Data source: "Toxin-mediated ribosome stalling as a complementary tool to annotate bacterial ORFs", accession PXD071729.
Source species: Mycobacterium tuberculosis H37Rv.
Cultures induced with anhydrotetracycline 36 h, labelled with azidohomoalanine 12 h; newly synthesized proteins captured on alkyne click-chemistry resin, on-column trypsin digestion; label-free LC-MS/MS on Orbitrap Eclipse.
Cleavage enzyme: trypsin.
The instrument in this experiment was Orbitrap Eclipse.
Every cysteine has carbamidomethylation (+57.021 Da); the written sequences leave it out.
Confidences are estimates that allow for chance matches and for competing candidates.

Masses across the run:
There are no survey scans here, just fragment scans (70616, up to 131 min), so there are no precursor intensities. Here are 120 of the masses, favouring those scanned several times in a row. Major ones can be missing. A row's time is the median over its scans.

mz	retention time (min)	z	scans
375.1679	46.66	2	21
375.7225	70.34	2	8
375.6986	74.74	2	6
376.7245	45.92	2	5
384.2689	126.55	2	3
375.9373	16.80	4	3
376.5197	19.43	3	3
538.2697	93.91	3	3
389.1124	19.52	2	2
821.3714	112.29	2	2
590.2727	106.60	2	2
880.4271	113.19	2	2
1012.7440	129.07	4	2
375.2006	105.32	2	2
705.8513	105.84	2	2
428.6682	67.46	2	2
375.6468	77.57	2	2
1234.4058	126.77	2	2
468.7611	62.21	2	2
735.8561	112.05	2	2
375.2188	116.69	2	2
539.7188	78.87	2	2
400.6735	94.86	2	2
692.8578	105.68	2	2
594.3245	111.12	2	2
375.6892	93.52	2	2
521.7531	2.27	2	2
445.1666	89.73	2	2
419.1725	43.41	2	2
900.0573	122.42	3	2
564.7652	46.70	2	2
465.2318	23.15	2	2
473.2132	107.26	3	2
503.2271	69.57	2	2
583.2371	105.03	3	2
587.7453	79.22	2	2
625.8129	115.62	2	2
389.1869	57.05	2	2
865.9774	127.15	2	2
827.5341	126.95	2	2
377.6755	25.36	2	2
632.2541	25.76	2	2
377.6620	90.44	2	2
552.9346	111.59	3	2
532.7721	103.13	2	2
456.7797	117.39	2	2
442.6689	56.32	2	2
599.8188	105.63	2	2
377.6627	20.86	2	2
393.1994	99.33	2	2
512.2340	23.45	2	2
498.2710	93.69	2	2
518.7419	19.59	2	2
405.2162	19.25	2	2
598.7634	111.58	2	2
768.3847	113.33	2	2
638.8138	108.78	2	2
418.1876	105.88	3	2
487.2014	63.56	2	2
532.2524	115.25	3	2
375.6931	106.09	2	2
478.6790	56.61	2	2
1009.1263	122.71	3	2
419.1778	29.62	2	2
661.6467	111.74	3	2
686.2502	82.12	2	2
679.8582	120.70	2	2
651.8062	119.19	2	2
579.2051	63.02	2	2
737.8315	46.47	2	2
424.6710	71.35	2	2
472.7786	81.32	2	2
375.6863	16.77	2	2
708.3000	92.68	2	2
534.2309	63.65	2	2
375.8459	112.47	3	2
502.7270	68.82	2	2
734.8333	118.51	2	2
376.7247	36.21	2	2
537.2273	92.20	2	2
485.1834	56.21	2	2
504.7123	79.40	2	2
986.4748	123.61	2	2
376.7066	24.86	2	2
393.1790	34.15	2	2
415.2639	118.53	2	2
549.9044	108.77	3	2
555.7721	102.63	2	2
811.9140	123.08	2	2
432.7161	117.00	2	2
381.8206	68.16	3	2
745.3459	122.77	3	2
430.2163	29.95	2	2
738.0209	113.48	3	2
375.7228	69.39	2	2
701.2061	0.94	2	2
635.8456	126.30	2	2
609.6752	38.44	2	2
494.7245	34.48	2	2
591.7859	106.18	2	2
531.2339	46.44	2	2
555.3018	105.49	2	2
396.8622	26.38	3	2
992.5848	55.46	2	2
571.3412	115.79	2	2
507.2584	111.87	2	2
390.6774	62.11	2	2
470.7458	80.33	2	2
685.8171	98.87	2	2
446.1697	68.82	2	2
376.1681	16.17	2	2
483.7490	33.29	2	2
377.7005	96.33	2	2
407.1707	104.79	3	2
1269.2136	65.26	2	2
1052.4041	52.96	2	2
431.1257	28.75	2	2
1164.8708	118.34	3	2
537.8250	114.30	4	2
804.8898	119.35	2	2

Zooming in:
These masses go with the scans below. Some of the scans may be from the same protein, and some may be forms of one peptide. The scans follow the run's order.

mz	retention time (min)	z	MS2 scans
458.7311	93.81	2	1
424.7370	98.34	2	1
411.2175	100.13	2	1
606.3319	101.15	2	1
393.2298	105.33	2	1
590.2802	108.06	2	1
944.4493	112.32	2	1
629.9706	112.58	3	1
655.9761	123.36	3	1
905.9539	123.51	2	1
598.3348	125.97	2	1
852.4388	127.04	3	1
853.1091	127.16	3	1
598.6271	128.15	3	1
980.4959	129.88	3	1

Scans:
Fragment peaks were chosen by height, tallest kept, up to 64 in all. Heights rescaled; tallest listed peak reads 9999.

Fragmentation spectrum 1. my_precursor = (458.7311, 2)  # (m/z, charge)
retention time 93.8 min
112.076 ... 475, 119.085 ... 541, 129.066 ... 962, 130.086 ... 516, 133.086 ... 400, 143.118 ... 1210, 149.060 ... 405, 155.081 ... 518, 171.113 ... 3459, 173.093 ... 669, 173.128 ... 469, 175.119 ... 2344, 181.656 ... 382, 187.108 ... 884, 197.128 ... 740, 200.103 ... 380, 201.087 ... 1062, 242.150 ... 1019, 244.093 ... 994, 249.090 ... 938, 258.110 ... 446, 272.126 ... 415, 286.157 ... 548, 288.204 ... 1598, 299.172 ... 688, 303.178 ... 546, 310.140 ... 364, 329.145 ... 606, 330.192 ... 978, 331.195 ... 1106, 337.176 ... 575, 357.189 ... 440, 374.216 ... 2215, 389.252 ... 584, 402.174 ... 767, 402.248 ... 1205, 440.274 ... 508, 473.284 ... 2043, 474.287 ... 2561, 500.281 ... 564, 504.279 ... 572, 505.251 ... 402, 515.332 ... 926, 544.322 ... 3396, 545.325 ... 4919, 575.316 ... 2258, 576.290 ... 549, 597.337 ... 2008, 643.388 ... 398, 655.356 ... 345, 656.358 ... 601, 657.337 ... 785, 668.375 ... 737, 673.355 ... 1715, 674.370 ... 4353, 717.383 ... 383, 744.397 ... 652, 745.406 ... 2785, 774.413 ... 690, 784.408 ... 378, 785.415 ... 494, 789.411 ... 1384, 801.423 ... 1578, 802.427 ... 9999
Ions assigned: {"y1 +R": 175.119, "y2 +L": 288.204, "y4 +PD": 500.281, "y5 +P": 597.337, "y5²⁺": 299.172, "y6 +A": 668.375, "b2 +M(ox)T": 249.090}
Candidates: {"M(ox)TAPPDLR": "90%"}
Probable second peptide in the scan: LGAEAVAQR (2+), giving b2 171.113, b3 242.150, y2 303.178, y3 374.216, y4 473.284, y5 544.322, y7 744.397, y8 801.423

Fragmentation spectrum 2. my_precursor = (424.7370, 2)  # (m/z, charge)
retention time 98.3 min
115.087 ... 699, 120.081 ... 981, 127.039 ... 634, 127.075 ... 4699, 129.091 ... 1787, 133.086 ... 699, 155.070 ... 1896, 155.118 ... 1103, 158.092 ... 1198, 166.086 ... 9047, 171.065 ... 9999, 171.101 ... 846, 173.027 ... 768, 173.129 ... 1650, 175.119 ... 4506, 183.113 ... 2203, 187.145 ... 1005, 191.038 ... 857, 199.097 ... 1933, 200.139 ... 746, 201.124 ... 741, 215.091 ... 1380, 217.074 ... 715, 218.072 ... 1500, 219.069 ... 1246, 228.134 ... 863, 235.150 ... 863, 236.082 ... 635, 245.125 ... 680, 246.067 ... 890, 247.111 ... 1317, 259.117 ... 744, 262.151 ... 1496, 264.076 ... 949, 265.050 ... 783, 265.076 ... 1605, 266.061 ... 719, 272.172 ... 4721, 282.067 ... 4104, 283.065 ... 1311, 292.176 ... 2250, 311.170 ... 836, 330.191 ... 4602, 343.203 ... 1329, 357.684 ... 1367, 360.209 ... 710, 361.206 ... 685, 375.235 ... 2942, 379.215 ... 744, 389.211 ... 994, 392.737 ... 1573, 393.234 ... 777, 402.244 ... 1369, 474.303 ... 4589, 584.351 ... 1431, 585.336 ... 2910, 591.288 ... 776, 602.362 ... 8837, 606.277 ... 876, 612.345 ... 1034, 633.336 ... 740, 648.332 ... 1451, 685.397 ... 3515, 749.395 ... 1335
Ions assigned: {"y1 +R": 175.119, "y2 +S": 262.151, "y3 +L": 375.235, "y4 +V": 474.303, "y5 +Q": 602.362, "y6 +M(ox)": 749.395, "b2 +VM(ox)": 247.111, "y1-NH3": 158.092, "y2-NH3": 245.125, "y5-H2O": 584.351, "y5-NH3": 585.336, "y6-CH4SO": 685.397, "b2-CH4SO": 183.113, "b3-CH4SO": 311.170, "precursor-CH4SO²⁺": 392.737}
Candidates: {"VM(ox)QVLSR": "75%", "VM(ox)QVISR": "20%"}
Mass alone cannot separate the I and L versions.

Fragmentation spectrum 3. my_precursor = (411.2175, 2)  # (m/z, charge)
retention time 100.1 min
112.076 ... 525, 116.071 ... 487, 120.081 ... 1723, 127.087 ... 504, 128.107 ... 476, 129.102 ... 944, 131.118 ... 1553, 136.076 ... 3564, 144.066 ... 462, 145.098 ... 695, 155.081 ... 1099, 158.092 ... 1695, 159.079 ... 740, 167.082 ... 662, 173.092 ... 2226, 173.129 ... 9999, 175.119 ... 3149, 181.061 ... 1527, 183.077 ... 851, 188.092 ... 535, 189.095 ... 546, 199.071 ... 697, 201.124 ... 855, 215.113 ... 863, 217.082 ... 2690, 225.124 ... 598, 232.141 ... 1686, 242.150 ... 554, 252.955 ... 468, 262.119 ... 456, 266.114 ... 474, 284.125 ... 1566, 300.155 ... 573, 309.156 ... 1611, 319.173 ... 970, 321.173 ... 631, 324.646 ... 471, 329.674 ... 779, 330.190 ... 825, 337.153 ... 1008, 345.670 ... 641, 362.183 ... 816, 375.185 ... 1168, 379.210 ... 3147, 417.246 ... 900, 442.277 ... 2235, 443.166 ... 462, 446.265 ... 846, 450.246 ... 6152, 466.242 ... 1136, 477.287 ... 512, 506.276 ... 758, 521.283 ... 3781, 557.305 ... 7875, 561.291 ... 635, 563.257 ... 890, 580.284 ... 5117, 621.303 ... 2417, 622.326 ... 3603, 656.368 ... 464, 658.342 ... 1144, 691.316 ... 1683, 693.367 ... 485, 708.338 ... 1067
Ions assigned: {"y1 +R": 175.119, "y2 +G": 232.141, "y3 +S": 319.173, "y4 +F": 466.242, "y5 +N": 580.284, "y6 +Q": 708.338, "b2 +LQ": 242.150, "y1-NH3": 158.092, "y2-NH3": 215.113, "y5-NH3": 563.257, "y6-NH3": 691.316, "y6-H2O²⁺": 345.670, "b2-NH3": 225.124, "immonium F": 120.081}
Candidates: {"LQNFSGR": "99%"}

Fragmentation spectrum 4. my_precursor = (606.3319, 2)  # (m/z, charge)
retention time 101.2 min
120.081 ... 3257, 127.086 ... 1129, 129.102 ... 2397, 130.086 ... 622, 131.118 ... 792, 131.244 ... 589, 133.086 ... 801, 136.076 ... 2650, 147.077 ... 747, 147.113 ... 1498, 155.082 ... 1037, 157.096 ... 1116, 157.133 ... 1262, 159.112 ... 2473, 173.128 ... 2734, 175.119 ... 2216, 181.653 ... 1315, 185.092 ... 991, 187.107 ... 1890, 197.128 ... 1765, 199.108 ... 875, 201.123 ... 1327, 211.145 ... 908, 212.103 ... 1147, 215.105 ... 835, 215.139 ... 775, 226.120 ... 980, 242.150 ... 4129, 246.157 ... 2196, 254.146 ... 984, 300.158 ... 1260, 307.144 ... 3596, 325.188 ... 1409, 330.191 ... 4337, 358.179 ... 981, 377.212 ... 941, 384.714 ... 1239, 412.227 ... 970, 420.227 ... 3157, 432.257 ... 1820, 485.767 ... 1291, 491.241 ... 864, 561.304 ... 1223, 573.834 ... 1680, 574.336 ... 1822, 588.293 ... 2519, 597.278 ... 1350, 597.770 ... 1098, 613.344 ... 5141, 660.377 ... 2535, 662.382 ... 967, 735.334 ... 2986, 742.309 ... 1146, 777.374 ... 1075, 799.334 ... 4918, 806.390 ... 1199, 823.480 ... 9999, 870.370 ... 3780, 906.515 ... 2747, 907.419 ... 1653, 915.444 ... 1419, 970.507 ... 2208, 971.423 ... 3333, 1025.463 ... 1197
Ions assigned: {"y1 +R": 175.119, "y2 +A": 246.157, "y6": 613.344, "y8 +PL": 823.480, "y9 +M(ox)": 970.507, "y9²⁺": 485.767, "b2 +IQ": 242.150, "y9-CH4SO": 906.515, "b3-CH4SO": 325.188, "precursor-CH4SO²⁺": 574.336, "int(M(ox)PL)": 358.179}
Candidates: {"IQM(ox)PLPAAQAR": "98%"}
Probable second peptide in the scan: AGITAGM(ox)SMTEK (2+), giving y1 147.113, y6 742.309, y7 799.334, y8 870.370, y9 971.423

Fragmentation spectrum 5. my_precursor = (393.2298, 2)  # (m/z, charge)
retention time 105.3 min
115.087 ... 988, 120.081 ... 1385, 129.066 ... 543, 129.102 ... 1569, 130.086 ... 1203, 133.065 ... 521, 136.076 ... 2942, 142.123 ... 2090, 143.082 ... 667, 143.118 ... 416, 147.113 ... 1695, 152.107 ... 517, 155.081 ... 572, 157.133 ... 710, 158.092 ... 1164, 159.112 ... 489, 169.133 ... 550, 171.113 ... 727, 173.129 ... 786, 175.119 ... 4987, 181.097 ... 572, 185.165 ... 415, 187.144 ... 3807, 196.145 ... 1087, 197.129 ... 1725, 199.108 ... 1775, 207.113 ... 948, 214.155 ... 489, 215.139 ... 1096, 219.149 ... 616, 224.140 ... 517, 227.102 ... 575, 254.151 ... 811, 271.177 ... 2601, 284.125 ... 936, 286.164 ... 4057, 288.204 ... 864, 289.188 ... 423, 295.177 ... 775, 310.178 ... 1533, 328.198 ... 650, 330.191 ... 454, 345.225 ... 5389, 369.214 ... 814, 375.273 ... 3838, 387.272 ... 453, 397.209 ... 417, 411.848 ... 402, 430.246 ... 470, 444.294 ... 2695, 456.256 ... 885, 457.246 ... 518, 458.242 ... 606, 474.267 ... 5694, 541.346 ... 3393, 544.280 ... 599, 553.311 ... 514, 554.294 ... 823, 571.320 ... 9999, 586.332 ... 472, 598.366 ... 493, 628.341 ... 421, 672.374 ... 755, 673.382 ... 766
Ions assigned: {"y1 +R": 175.119, "y2 +I": 288.204, "y3 +G": 345.225, "y4 +E": 474.267, "y5 +P": 571.320, "y5²⁺": 286.164, "y6 +T": 672.374, "b2 +IT": 215.139, "y1-NH3": 158.092, "y2-NH3": 271.177, "y3-NH3": 328.198, "y4-H2O": 456.256, "y4-NH3": 457.246, "y5-H2O": 553.311, "y5-NH3": 554.294, "b2-H2O": 197.129, "a2": 187.144, "int(GI-CO)": 143.118, "int(GI)": 171.113, "int(TP-H2O)": 181.097, "int(TP)": 199.108, "int(PE)": 227.102, "int(PEG)": 284.125, "int(PEGI)": 397.209}
Candidates: {"ITPEGIR": "99%"}

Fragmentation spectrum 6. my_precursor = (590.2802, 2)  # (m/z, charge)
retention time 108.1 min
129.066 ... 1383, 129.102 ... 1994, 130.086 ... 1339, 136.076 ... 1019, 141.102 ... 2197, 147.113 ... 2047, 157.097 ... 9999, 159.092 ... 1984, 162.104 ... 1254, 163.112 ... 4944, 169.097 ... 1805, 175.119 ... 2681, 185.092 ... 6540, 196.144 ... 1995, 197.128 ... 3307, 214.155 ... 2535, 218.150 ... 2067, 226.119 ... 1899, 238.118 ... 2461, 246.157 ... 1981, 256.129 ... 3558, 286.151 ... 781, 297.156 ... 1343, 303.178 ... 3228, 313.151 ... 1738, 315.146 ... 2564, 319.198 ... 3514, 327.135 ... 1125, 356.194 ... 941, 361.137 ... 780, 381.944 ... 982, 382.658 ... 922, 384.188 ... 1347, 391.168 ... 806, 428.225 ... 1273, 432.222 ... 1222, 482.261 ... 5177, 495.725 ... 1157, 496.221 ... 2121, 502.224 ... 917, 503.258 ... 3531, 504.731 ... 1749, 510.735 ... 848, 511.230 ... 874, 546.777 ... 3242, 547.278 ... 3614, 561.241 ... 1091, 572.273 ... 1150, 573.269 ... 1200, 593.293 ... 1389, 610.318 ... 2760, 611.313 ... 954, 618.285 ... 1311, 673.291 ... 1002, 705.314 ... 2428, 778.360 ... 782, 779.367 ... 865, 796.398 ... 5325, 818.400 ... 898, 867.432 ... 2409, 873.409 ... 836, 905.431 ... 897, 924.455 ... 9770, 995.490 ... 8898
Ions assigned: none
Candidates: no confident match
Some peaks fit a peptide that may have been co-isolated: SPAGAWQYTAK (2+), giving y1 147.113, b2 185.092, y2 218.150, b3 256.129, b4 313.151, y3 319.198, b5 384.188, y4 482.261, y5 610.318, y6 796.398, y7 867.432, y8 924.455, y9 995.490

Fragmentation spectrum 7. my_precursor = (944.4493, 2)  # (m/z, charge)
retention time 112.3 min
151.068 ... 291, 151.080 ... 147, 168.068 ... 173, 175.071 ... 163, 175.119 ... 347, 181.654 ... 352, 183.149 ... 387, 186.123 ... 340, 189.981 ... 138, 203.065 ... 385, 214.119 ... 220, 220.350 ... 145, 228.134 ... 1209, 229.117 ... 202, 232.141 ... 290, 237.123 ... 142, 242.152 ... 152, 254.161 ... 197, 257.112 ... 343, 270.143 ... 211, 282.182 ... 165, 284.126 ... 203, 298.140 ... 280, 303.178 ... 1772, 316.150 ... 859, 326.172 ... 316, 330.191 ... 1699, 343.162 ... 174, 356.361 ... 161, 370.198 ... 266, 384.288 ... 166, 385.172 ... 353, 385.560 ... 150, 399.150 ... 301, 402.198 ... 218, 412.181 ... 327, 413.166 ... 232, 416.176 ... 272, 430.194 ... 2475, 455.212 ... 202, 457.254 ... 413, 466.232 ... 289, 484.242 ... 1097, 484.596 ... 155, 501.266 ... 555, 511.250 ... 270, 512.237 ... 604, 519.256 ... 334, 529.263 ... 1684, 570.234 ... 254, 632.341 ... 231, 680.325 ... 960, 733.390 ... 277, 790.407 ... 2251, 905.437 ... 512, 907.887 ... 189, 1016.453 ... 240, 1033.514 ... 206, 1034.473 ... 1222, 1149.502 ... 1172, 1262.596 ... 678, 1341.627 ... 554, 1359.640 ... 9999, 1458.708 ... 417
Ions assigned: {"y1 +R": 175.119, "y2 +G": 232.141, "y3 +A": 303.178, "y5 +TD": 519.256, "y6 +I": 632.341, "y7 +T": 733.390, "y8 +G": 790.407, "y9 +D": 905.437, "y10 +E": 1034.473, "y11 +D": 1149.502, "y12 +L": 1262.596, "y13 +P": 1359.640, "y13²⁺": 680.325, "y14 +V": 1458.708, "b2 +SD": 203.065, "b3 +L": 316.150, "b4 +N": 430.194, "b5 +V": 529.263, "y13-H2O": 1341.627, "b3-H2O": 298.140, "b4-H2O": 412.181, "b4-NH3": 413.166, "b5-H2O": 511.250, "b5-NH3": 512.237, "a2": 175.071, "a4": 402.198, "a5": 501.266, "int(NV-CO)": 186.123, "int(NV)": 214.119, "int(LN)": 228.134, "int(DL)": 229.117, "int(PLD)": 326.172, "int(DLN)": 343.162, "int(PLDE)": 455.212}
Candidates: {"SDLNVPLDEDGTITDAGR": "99%"}

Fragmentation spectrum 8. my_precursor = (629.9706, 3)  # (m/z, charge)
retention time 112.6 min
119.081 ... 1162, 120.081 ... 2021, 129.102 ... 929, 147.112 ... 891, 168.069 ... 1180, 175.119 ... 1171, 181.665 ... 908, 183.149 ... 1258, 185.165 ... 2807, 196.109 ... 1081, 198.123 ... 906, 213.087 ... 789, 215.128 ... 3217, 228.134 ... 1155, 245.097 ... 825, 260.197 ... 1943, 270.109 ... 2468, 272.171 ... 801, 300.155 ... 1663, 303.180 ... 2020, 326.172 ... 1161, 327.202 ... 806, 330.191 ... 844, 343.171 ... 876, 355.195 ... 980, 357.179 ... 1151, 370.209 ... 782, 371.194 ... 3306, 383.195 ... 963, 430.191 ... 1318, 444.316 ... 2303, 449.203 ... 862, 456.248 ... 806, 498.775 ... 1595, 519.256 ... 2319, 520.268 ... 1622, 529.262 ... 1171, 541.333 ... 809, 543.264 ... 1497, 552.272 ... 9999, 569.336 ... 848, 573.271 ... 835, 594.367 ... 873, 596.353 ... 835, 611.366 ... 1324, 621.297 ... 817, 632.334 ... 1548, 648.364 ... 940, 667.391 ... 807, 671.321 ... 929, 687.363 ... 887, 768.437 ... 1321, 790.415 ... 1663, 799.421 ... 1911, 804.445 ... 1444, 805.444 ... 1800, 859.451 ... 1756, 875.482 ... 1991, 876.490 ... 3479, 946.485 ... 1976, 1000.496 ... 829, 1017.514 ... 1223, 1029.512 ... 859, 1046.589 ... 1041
Same neutral mass as scan 7, in a different charge state and at about the same time. The peaks in common include that scan's b4, b5, y1, y3, y5, y6 and y8.
Ions assigned: {"y1 +R": 175.119, "y3 +AG": 303.180, "y5 +TD": 519.256, "y6 +I": 632.334, "y8 +GT": 790.415, "b4": 430.191, "b5 +V": 529.262, "y13-H2O²⁺": 671.321}
Candidates: {"SDLNVPLDEDGTITDAGR": "90%"}

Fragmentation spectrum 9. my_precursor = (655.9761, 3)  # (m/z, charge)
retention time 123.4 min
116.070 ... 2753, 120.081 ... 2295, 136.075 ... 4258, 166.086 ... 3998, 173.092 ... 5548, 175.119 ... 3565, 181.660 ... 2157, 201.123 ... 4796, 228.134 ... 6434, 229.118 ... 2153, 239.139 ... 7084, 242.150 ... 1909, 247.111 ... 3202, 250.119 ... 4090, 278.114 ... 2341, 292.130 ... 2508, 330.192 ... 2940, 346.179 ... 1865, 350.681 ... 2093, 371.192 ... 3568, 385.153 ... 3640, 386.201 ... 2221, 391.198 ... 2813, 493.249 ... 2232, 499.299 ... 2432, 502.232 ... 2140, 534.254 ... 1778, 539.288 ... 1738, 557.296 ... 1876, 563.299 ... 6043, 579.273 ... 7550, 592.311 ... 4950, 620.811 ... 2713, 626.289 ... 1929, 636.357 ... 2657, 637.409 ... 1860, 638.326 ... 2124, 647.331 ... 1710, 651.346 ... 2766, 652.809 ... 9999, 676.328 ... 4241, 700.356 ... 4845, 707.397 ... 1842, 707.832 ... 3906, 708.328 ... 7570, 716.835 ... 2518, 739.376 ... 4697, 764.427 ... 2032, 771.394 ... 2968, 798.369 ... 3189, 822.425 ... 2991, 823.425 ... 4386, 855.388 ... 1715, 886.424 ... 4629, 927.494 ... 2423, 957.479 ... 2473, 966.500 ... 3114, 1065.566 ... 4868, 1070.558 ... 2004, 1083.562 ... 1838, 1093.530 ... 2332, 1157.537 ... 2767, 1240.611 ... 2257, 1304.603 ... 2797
Ions assigned: {"y1 +R": 175.119, "y5": 563.299, "y6 +H": 700.356, "y6²⁺": 350.681, "y7 +A": 771.394, "y7²⁺": 386.201, "y8 +D": 886.424, "y9²⁺ +V": 493.249, "y11 +GD": 1157.537, "y11²⁺": 579.273, "y12 +F": 1304.603, "y12²⁺": 652.809, "y13²⁺ +Q": 716.835, "y14²⁺ +Y": 798.369, "y15²⁺ +N": 855.388, "b3 +(ac)-TIN": 371.192, "b4 +Y": 534.254, "y5-CH4SO": 499.299, "y6-CH4SO": 636.357, "y7-CH4SO": 707.397, "y8-CH4SO": 822.425, "y12-CH4SO": 1240.611, "y12-CH4SO²⁺": 620.811, "y13-H2O²⁺": 707.832, "y13-NH3²⁺": 708.328, "b2-H2O": 239.139, "a1": 116.070, "int(IN)": 228.134, "int(NY-CO)": 250.119, "int(NY)": 278.114, "int(YQ)": 292.130, "int(INY)": 391.198, "immonium F": 120.081, "immonium Y": 136.075}
Candidates: {"(ac)-TINYQFGDVDAHGAM(ox)IR": "99%"}
Probable second peptide in the scan: VM(ox)VNIIEQAAAH (2+), giving b2 247.111, b3 346.179, y6 626.289, y7 739.376, y9 966.500, y10 1065.566

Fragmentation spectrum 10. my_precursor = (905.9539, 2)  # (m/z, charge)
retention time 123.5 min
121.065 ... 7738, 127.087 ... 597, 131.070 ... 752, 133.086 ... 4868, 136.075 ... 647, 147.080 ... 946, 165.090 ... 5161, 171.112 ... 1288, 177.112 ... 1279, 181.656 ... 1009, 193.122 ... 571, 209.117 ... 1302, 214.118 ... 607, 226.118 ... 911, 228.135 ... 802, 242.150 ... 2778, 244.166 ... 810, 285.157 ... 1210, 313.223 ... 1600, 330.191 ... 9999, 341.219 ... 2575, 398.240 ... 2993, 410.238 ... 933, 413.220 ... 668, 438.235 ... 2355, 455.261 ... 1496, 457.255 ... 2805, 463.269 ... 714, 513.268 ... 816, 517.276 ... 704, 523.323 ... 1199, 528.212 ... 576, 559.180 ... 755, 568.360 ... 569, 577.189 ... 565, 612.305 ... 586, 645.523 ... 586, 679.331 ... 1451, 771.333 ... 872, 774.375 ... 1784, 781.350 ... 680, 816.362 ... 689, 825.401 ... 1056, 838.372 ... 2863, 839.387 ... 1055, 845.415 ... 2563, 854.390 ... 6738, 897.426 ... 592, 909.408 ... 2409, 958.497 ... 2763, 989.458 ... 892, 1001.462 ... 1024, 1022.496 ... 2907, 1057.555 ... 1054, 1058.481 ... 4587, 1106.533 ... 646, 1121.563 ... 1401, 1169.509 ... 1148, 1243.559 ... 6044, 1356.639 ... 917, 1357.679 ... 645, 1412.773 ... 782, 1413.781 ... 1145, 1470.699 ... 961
Ions assigned: {"y2 +PK": 244.166, "y4 +GP": 398.240, "y5 +D": 513.268, "y8 +PDE": 854.390, "y9 +F": 1001.462, "y10 +G": 1058.481, "y12 +GQ": 1243.559, "y13 +L": 1356.639, "b2 +IG": 171.112, "b3 +A": 242.150, "b4 +V": 341.219, "b5 +N": 455.261, "b15": 1470.699, "y11-NH3": 1169.509, "b5-NH3": 438.235, "a4": 313.223, "int(GAV)": 228.135, "int(AVN)": 285.157}
Candidates: {"IGAVNLGQGFPDEDGPPK": "99%"}

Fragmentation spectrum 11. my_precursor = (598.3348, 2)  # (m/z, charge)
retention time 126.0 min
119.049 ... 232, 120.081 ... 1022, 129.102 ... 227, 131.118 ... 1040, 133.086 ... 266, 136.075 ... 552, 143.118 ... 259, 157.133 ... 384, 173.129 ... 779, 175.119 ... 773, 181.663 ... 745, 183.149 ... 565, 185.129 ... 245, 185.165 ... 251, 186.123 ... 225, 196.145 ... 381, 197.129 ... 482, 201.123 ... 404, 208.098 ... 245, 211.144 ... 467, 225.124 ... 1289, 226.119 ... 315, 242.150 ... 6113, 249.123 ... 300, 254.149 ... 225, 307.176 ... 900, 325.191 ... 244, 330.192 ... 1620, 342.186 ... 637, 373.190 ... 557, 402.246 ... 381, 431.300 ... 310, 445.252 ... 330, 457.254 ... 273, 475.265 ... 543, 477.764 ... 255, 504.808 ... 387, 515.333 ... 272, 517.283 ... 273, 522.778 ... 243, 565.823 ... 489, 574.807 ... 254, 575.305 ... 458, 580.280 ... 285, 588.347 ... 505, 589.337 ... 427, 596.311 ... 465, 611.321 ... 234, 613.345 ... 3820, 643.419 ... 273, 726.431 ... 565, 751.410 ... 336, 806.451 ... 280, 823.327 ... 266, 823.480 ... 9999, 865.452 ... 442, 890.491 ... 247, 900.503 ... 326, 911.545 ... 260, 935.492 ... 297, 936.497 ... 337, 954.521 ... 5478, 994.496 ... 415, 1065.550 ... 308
Relative to scan 4, the neutral mass is about 15.99 Da lighter. Recurring here: that scan's b2, y1, y6 and y8. Shifted by that mass, divided by the ion's charge: scan 4's y9 to 954.521, y9²⁺ to 477.764.
Ions assigned: {"y1 +R": 175.119, "y4 +AQA": 445.252, "y6 +PA": 613.345, "y6²⁺": 307.176, "y7 +L": 726.431, "y8 +P": 823.480, "y9 +M": 954.521, "y9²⁺": 477.764, "b2 +IQ": 242.150, "b3 +M": 373.190, "y6-NH3": 596.311, "y8-NH3": 806.451, "y10-NH3": 1065.550, "b2-NH3": 225.124, "int(PL-CO)": 183.149, "int(PL)": 211.144, "int(MPL)": 342.186}
Candidates: {"IQMPLPAAQAR": "99%"}

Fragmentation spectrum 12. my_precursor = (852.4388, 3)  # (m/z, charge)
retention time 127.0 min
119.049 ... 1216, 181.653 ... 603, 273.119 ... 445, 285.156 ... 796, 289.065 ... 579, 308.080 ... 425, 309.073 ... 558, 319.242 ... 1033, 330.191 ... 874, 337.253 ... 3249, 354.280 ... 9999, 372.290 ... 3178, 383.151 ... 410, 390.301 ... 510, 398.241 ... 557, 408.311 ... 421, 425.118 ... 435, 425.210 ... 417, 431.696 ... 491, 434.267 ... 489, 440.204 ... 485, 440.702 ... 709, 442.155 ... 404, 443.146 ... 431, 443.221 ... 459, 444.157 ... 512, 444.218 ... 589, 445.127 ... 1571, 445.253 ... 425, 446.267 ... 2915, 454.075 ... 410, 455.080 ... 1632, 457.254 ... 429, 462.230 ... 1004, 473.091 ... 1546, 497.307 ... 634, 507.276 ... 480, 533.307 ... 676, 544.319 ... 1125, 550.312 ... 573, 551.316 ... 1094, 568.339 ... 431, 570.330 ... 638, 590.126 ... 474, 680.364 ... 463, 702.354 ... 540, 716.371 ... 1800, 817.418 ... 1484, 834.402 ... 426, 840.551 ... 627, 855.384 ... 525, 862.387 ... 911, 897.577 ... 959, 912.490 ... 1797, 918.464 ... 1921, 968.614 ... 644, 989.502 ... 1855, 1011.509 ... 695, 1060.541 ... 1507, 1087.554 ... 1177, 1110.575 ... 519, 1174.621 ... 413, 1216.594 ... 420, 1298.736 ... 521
Ions assigned: {"y4": 445.253, "y5 +V": 544.319, "y7 +GD": 716.371, "y8 +T": 817.418, "y9 +T": 918.464, "y10 +A": 989.502, "y11 +A": 1060.541, "b3 +VGQ": 285.156, "b4 +L": 398.241, "b5 +V": 497.307, "b6 +A": 568.339, "b10": 1011.509, "b11 +V": 1110.575, "b6-NH3": 551.316, "int(SGQ)": 273.119}
Candidates: {"VGQLVAAENEVSGQLAATTGDVGNVR": "99%"}

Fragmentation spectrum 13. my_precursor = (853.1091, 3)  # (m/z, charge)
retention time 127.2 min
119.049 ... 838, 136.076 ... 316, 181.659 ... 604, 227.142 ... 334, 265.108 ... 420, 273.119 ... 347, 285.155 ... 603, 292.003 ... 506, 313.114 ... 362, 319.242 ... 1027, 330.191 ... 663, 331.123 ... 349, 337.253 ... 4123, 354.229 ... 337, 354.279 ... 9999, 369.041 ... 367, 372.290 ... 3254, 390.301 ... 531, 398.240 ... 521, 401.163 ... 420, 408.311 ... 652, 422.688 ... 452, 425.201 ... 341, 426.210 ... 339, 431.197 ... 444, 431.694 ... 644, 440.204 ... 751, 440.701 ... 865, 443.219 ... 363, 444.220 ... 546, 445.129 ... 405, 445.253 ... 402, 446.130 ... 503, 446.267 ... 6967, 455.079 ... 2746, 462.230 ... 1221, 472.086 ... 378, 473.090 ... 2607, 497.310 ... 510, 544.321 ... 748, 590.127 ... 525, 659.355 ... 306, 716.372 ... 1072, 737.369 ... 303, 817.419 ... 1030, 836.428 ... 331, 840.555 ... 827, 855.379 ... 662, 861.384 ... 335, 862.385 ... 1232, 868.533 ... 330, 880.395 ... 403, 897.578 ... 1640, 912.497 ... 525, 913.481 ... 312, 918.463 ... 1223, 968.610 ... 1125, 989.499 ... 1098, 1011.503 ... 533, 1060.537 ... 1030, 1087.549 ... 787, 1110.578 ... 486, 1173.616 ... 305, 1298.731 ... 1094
Ions assigned: {"y4": 445.253, "y5 +V": 544.321, "y6 +D": 659.355, "y7 +G": 716.372, "y8 +T": 817.419, "y9 +T": 918.463, "y10 +A": 989.499, "y11 +A": 1060.537, "y12 +L": 1173.616, "b3 +VGQ": 285.155, "b4 +L": 398.240, "b5 +V": 497.310, "b10": 1011.503, "b11 +V": 1110.578}
Candidates: {"VGQLVAAENEVSGQLAATTGDVGNVR via the M+2 peak": "99%"}

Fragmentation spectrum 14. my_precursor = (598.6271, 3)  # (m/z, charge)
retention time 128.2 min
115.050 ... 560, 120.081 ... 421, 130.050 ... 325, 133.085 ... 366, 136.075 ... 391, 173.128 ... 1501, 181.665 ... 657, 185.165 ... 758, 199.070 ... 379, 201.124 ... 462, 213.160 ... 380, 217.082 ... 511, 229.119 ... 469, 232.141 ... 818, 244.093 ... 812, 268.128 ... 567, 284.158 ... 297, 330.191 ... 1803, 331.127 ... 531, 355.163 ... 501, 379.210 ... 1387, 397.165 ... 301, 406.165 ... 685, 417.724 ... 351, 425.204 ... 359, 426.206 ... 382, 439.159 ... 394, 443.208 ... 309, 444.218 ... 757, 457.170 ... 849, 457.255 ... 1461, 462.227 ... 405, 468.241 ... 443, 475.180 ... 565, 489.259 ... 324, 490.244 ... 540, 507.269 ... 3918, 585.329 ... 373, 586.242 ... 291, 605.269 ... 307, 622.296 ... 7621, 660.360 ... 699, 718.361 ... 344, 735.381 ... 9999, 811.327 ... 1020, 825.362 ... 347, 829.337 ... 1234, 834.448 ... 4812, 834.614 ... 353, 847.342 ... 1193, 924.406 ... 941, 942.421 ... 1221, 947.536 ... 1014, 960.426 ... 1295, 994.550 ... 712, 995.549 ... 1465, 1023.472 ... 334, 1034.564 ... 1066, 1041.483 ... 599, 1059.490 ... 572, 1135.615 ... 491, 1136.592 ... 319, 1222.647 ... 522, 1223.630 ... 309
Ions assigned: {"y2 +GR": 232.141, "y3 +F": 379.210, "y4 +Q": 507.269, "y5 +D": 622.296, "y6 +L": 735.381, "y7 +V": 834.448, "y7²⁺": 417.724, "y8 +L": 947.536, "y9 +S": 1034.564, "y10 +T": 1135.615, "y11 +S": 1222.647, "b2 +GG": 115.050, "b3 +E": 244.093, "b4 +S": 331.127, "b6 +GS": 475.180, "b10": 847.342, "b11 +L": 960.426, "b12 +V": 1059.490, "y4-H2O": 489.259, "y4-NH3": 490.244, "y5-NH3": 605.269, "b6-H2O": 457.170, "b10-H2O": 829.337, "b11-H2O": 942.421, "b12-H2O": 1041.483, "int(SL-CO)": 173.128, "int(LV-CO)": 185.165, "int(ES-H2O)": 199.070, "int(SL)": 201.124, "int(LV)": 213.160, "int(ES)": 217.082, "int(LD)": 229.119, "int(PSTSLV)": 585.329, "immonium F": 120.081}
Candidates: {"GGESGSPSTSLVLDQFGR": "99%"}

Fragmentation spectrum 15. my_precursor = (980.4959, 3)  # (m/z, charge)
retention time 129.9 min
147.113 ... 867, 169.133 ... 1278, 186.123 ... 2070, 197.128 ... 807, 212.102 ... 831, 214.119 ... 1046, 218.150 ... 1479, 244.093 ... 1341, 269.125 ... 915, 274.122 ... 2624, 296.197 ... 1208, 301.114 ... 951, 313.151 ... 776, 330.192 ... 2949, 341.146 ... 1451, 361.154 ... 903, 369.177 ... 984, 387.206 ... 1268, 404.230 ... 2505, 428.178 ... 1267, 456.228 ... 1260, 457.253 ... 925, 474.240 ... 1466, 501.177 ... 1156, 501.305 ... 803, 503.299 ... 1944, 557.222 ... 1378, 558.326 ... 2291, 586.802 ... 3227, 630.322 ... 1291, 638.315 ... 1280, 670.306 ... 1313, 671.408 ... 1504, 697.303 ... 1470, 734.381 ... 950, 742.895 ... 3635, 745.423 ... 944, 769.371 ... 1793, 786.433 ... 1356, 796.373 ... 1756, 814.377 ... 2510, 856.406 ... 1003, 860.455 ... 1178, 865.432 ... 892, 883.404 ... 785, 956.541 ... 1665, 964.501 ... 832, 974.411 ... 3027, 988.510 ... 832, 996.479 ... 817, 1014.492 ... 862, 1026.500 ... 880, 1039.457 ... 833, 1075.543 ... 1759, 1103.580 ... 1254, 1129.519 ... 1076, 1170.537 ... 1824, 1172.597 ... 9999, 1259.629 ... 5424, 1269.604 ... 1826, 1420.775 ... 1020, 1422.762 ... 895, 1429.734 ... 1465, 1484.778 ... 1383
Ions assigned: {"y1 +K": 147.113, "y5": 501.305, "y6 +G": 558.326, "y7 +I": 671.408, "y8 +D": 786.433, "y10 +GL": 956.541, "y11 +M(ox)": 1103.580, "y15": 1484.778, "y15²⁺": 742.895, "b8": 814.377, "b10 +TV": 1014.492, "b11 +D": 1129.519, "y15-CH4SO": 1420.775, "y15-NH3²⁺": 734.381, "b8-H2O": 796.373, "b10-H2O": 996.479, "int(GPG)": 212.102, "int(PNG)": 269.125, "int(PPQTVD)": 638.315}
Candidates: {"FAADSPPQTVDVGAVPNGLM(ox)GLDIGPGSIK": "90%"}
Probable second peptide in the scan: ICLSPDQCPVVNEGLSPSQDEIVWAK (3+), giving y2 218.150, b2 274.122, b3 387.206, y3 404.230, b4 474.240, y4 503.299, y6 745.423, y7 860.455, b8 974.411, y8 988.510, y9 1075.543, b10 1170.537, y10 1172.597, y11 1259.629, b11 1269.604, y13 1429.734

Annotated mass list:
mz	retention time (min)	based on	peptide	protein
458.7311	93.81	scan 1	M(ox)TAPPDLR	clpC1
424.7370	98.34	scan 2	VM(ox)QVLSR (I or L uncertain)	clpC1 (or a close relative)
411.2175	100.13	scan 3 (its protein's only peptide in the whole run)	LQNFSGR	Secreted protein (I6XHD1) (rests on one peptide)
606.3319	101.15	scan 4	IQM(ox)PLPAAQAR	Conserved protein (P71885)
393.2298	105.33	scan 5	ITPEGIR	Conserved protein (P71885)
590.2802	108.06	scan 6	unlabelled	-
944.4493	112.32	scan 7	SDLNVPLDEDGTITDAGR	pgk
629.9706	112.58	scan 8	SDLNVPLDEDGTITDAGR	pgk
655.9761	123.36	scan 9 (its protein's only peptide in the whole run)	(ac)-TINYQFGDVDAHGAM(ox)IR	esxL (or a close relative) (rests on one peptide)
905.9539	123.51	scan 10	IGAVNLGQGFPDEDGPPK	dapC
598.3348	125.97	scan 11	IQMPLPAAQAR	Conserved protein (P71885)
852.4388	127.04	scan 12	VGQLVAAENEVSGQLAATTGDVGNVR	Rv2077c
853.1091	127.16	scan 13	VGQLVAAENEVSGQLAATTGDVGNVR via the M+2 peak	Rv2077c
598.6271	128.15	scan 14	GGESGSPSTSLVLDQFGR	clpC1
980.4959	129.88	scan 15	FAADSPPQTVDVGAVPNGLM(ox)GLDIGPGSIK	pgk

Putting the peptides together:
- Scans 1, 2 and 14: 3 peptides of ATP-dependent Clp protease ATP-binding subunit ClpC1 (clpC1, P9WPC9). These scans cover residues 159-176, 200-206 and 415-422 of its 848 residues. 1 of the peptides could also come from a close relative.
- Scans 4, 5 and 11: 2 peptides of Conserved protein (Rv2327, P71885). These scans cover residues 39-49 and 105-111 of its 163 residues.
- Scans 7, 8 and 15: 2 peptides of Phosphoglycerate kinase (pgk, P9WID1). These scans cover residues 23-40 and 280-309 of its 412 residues.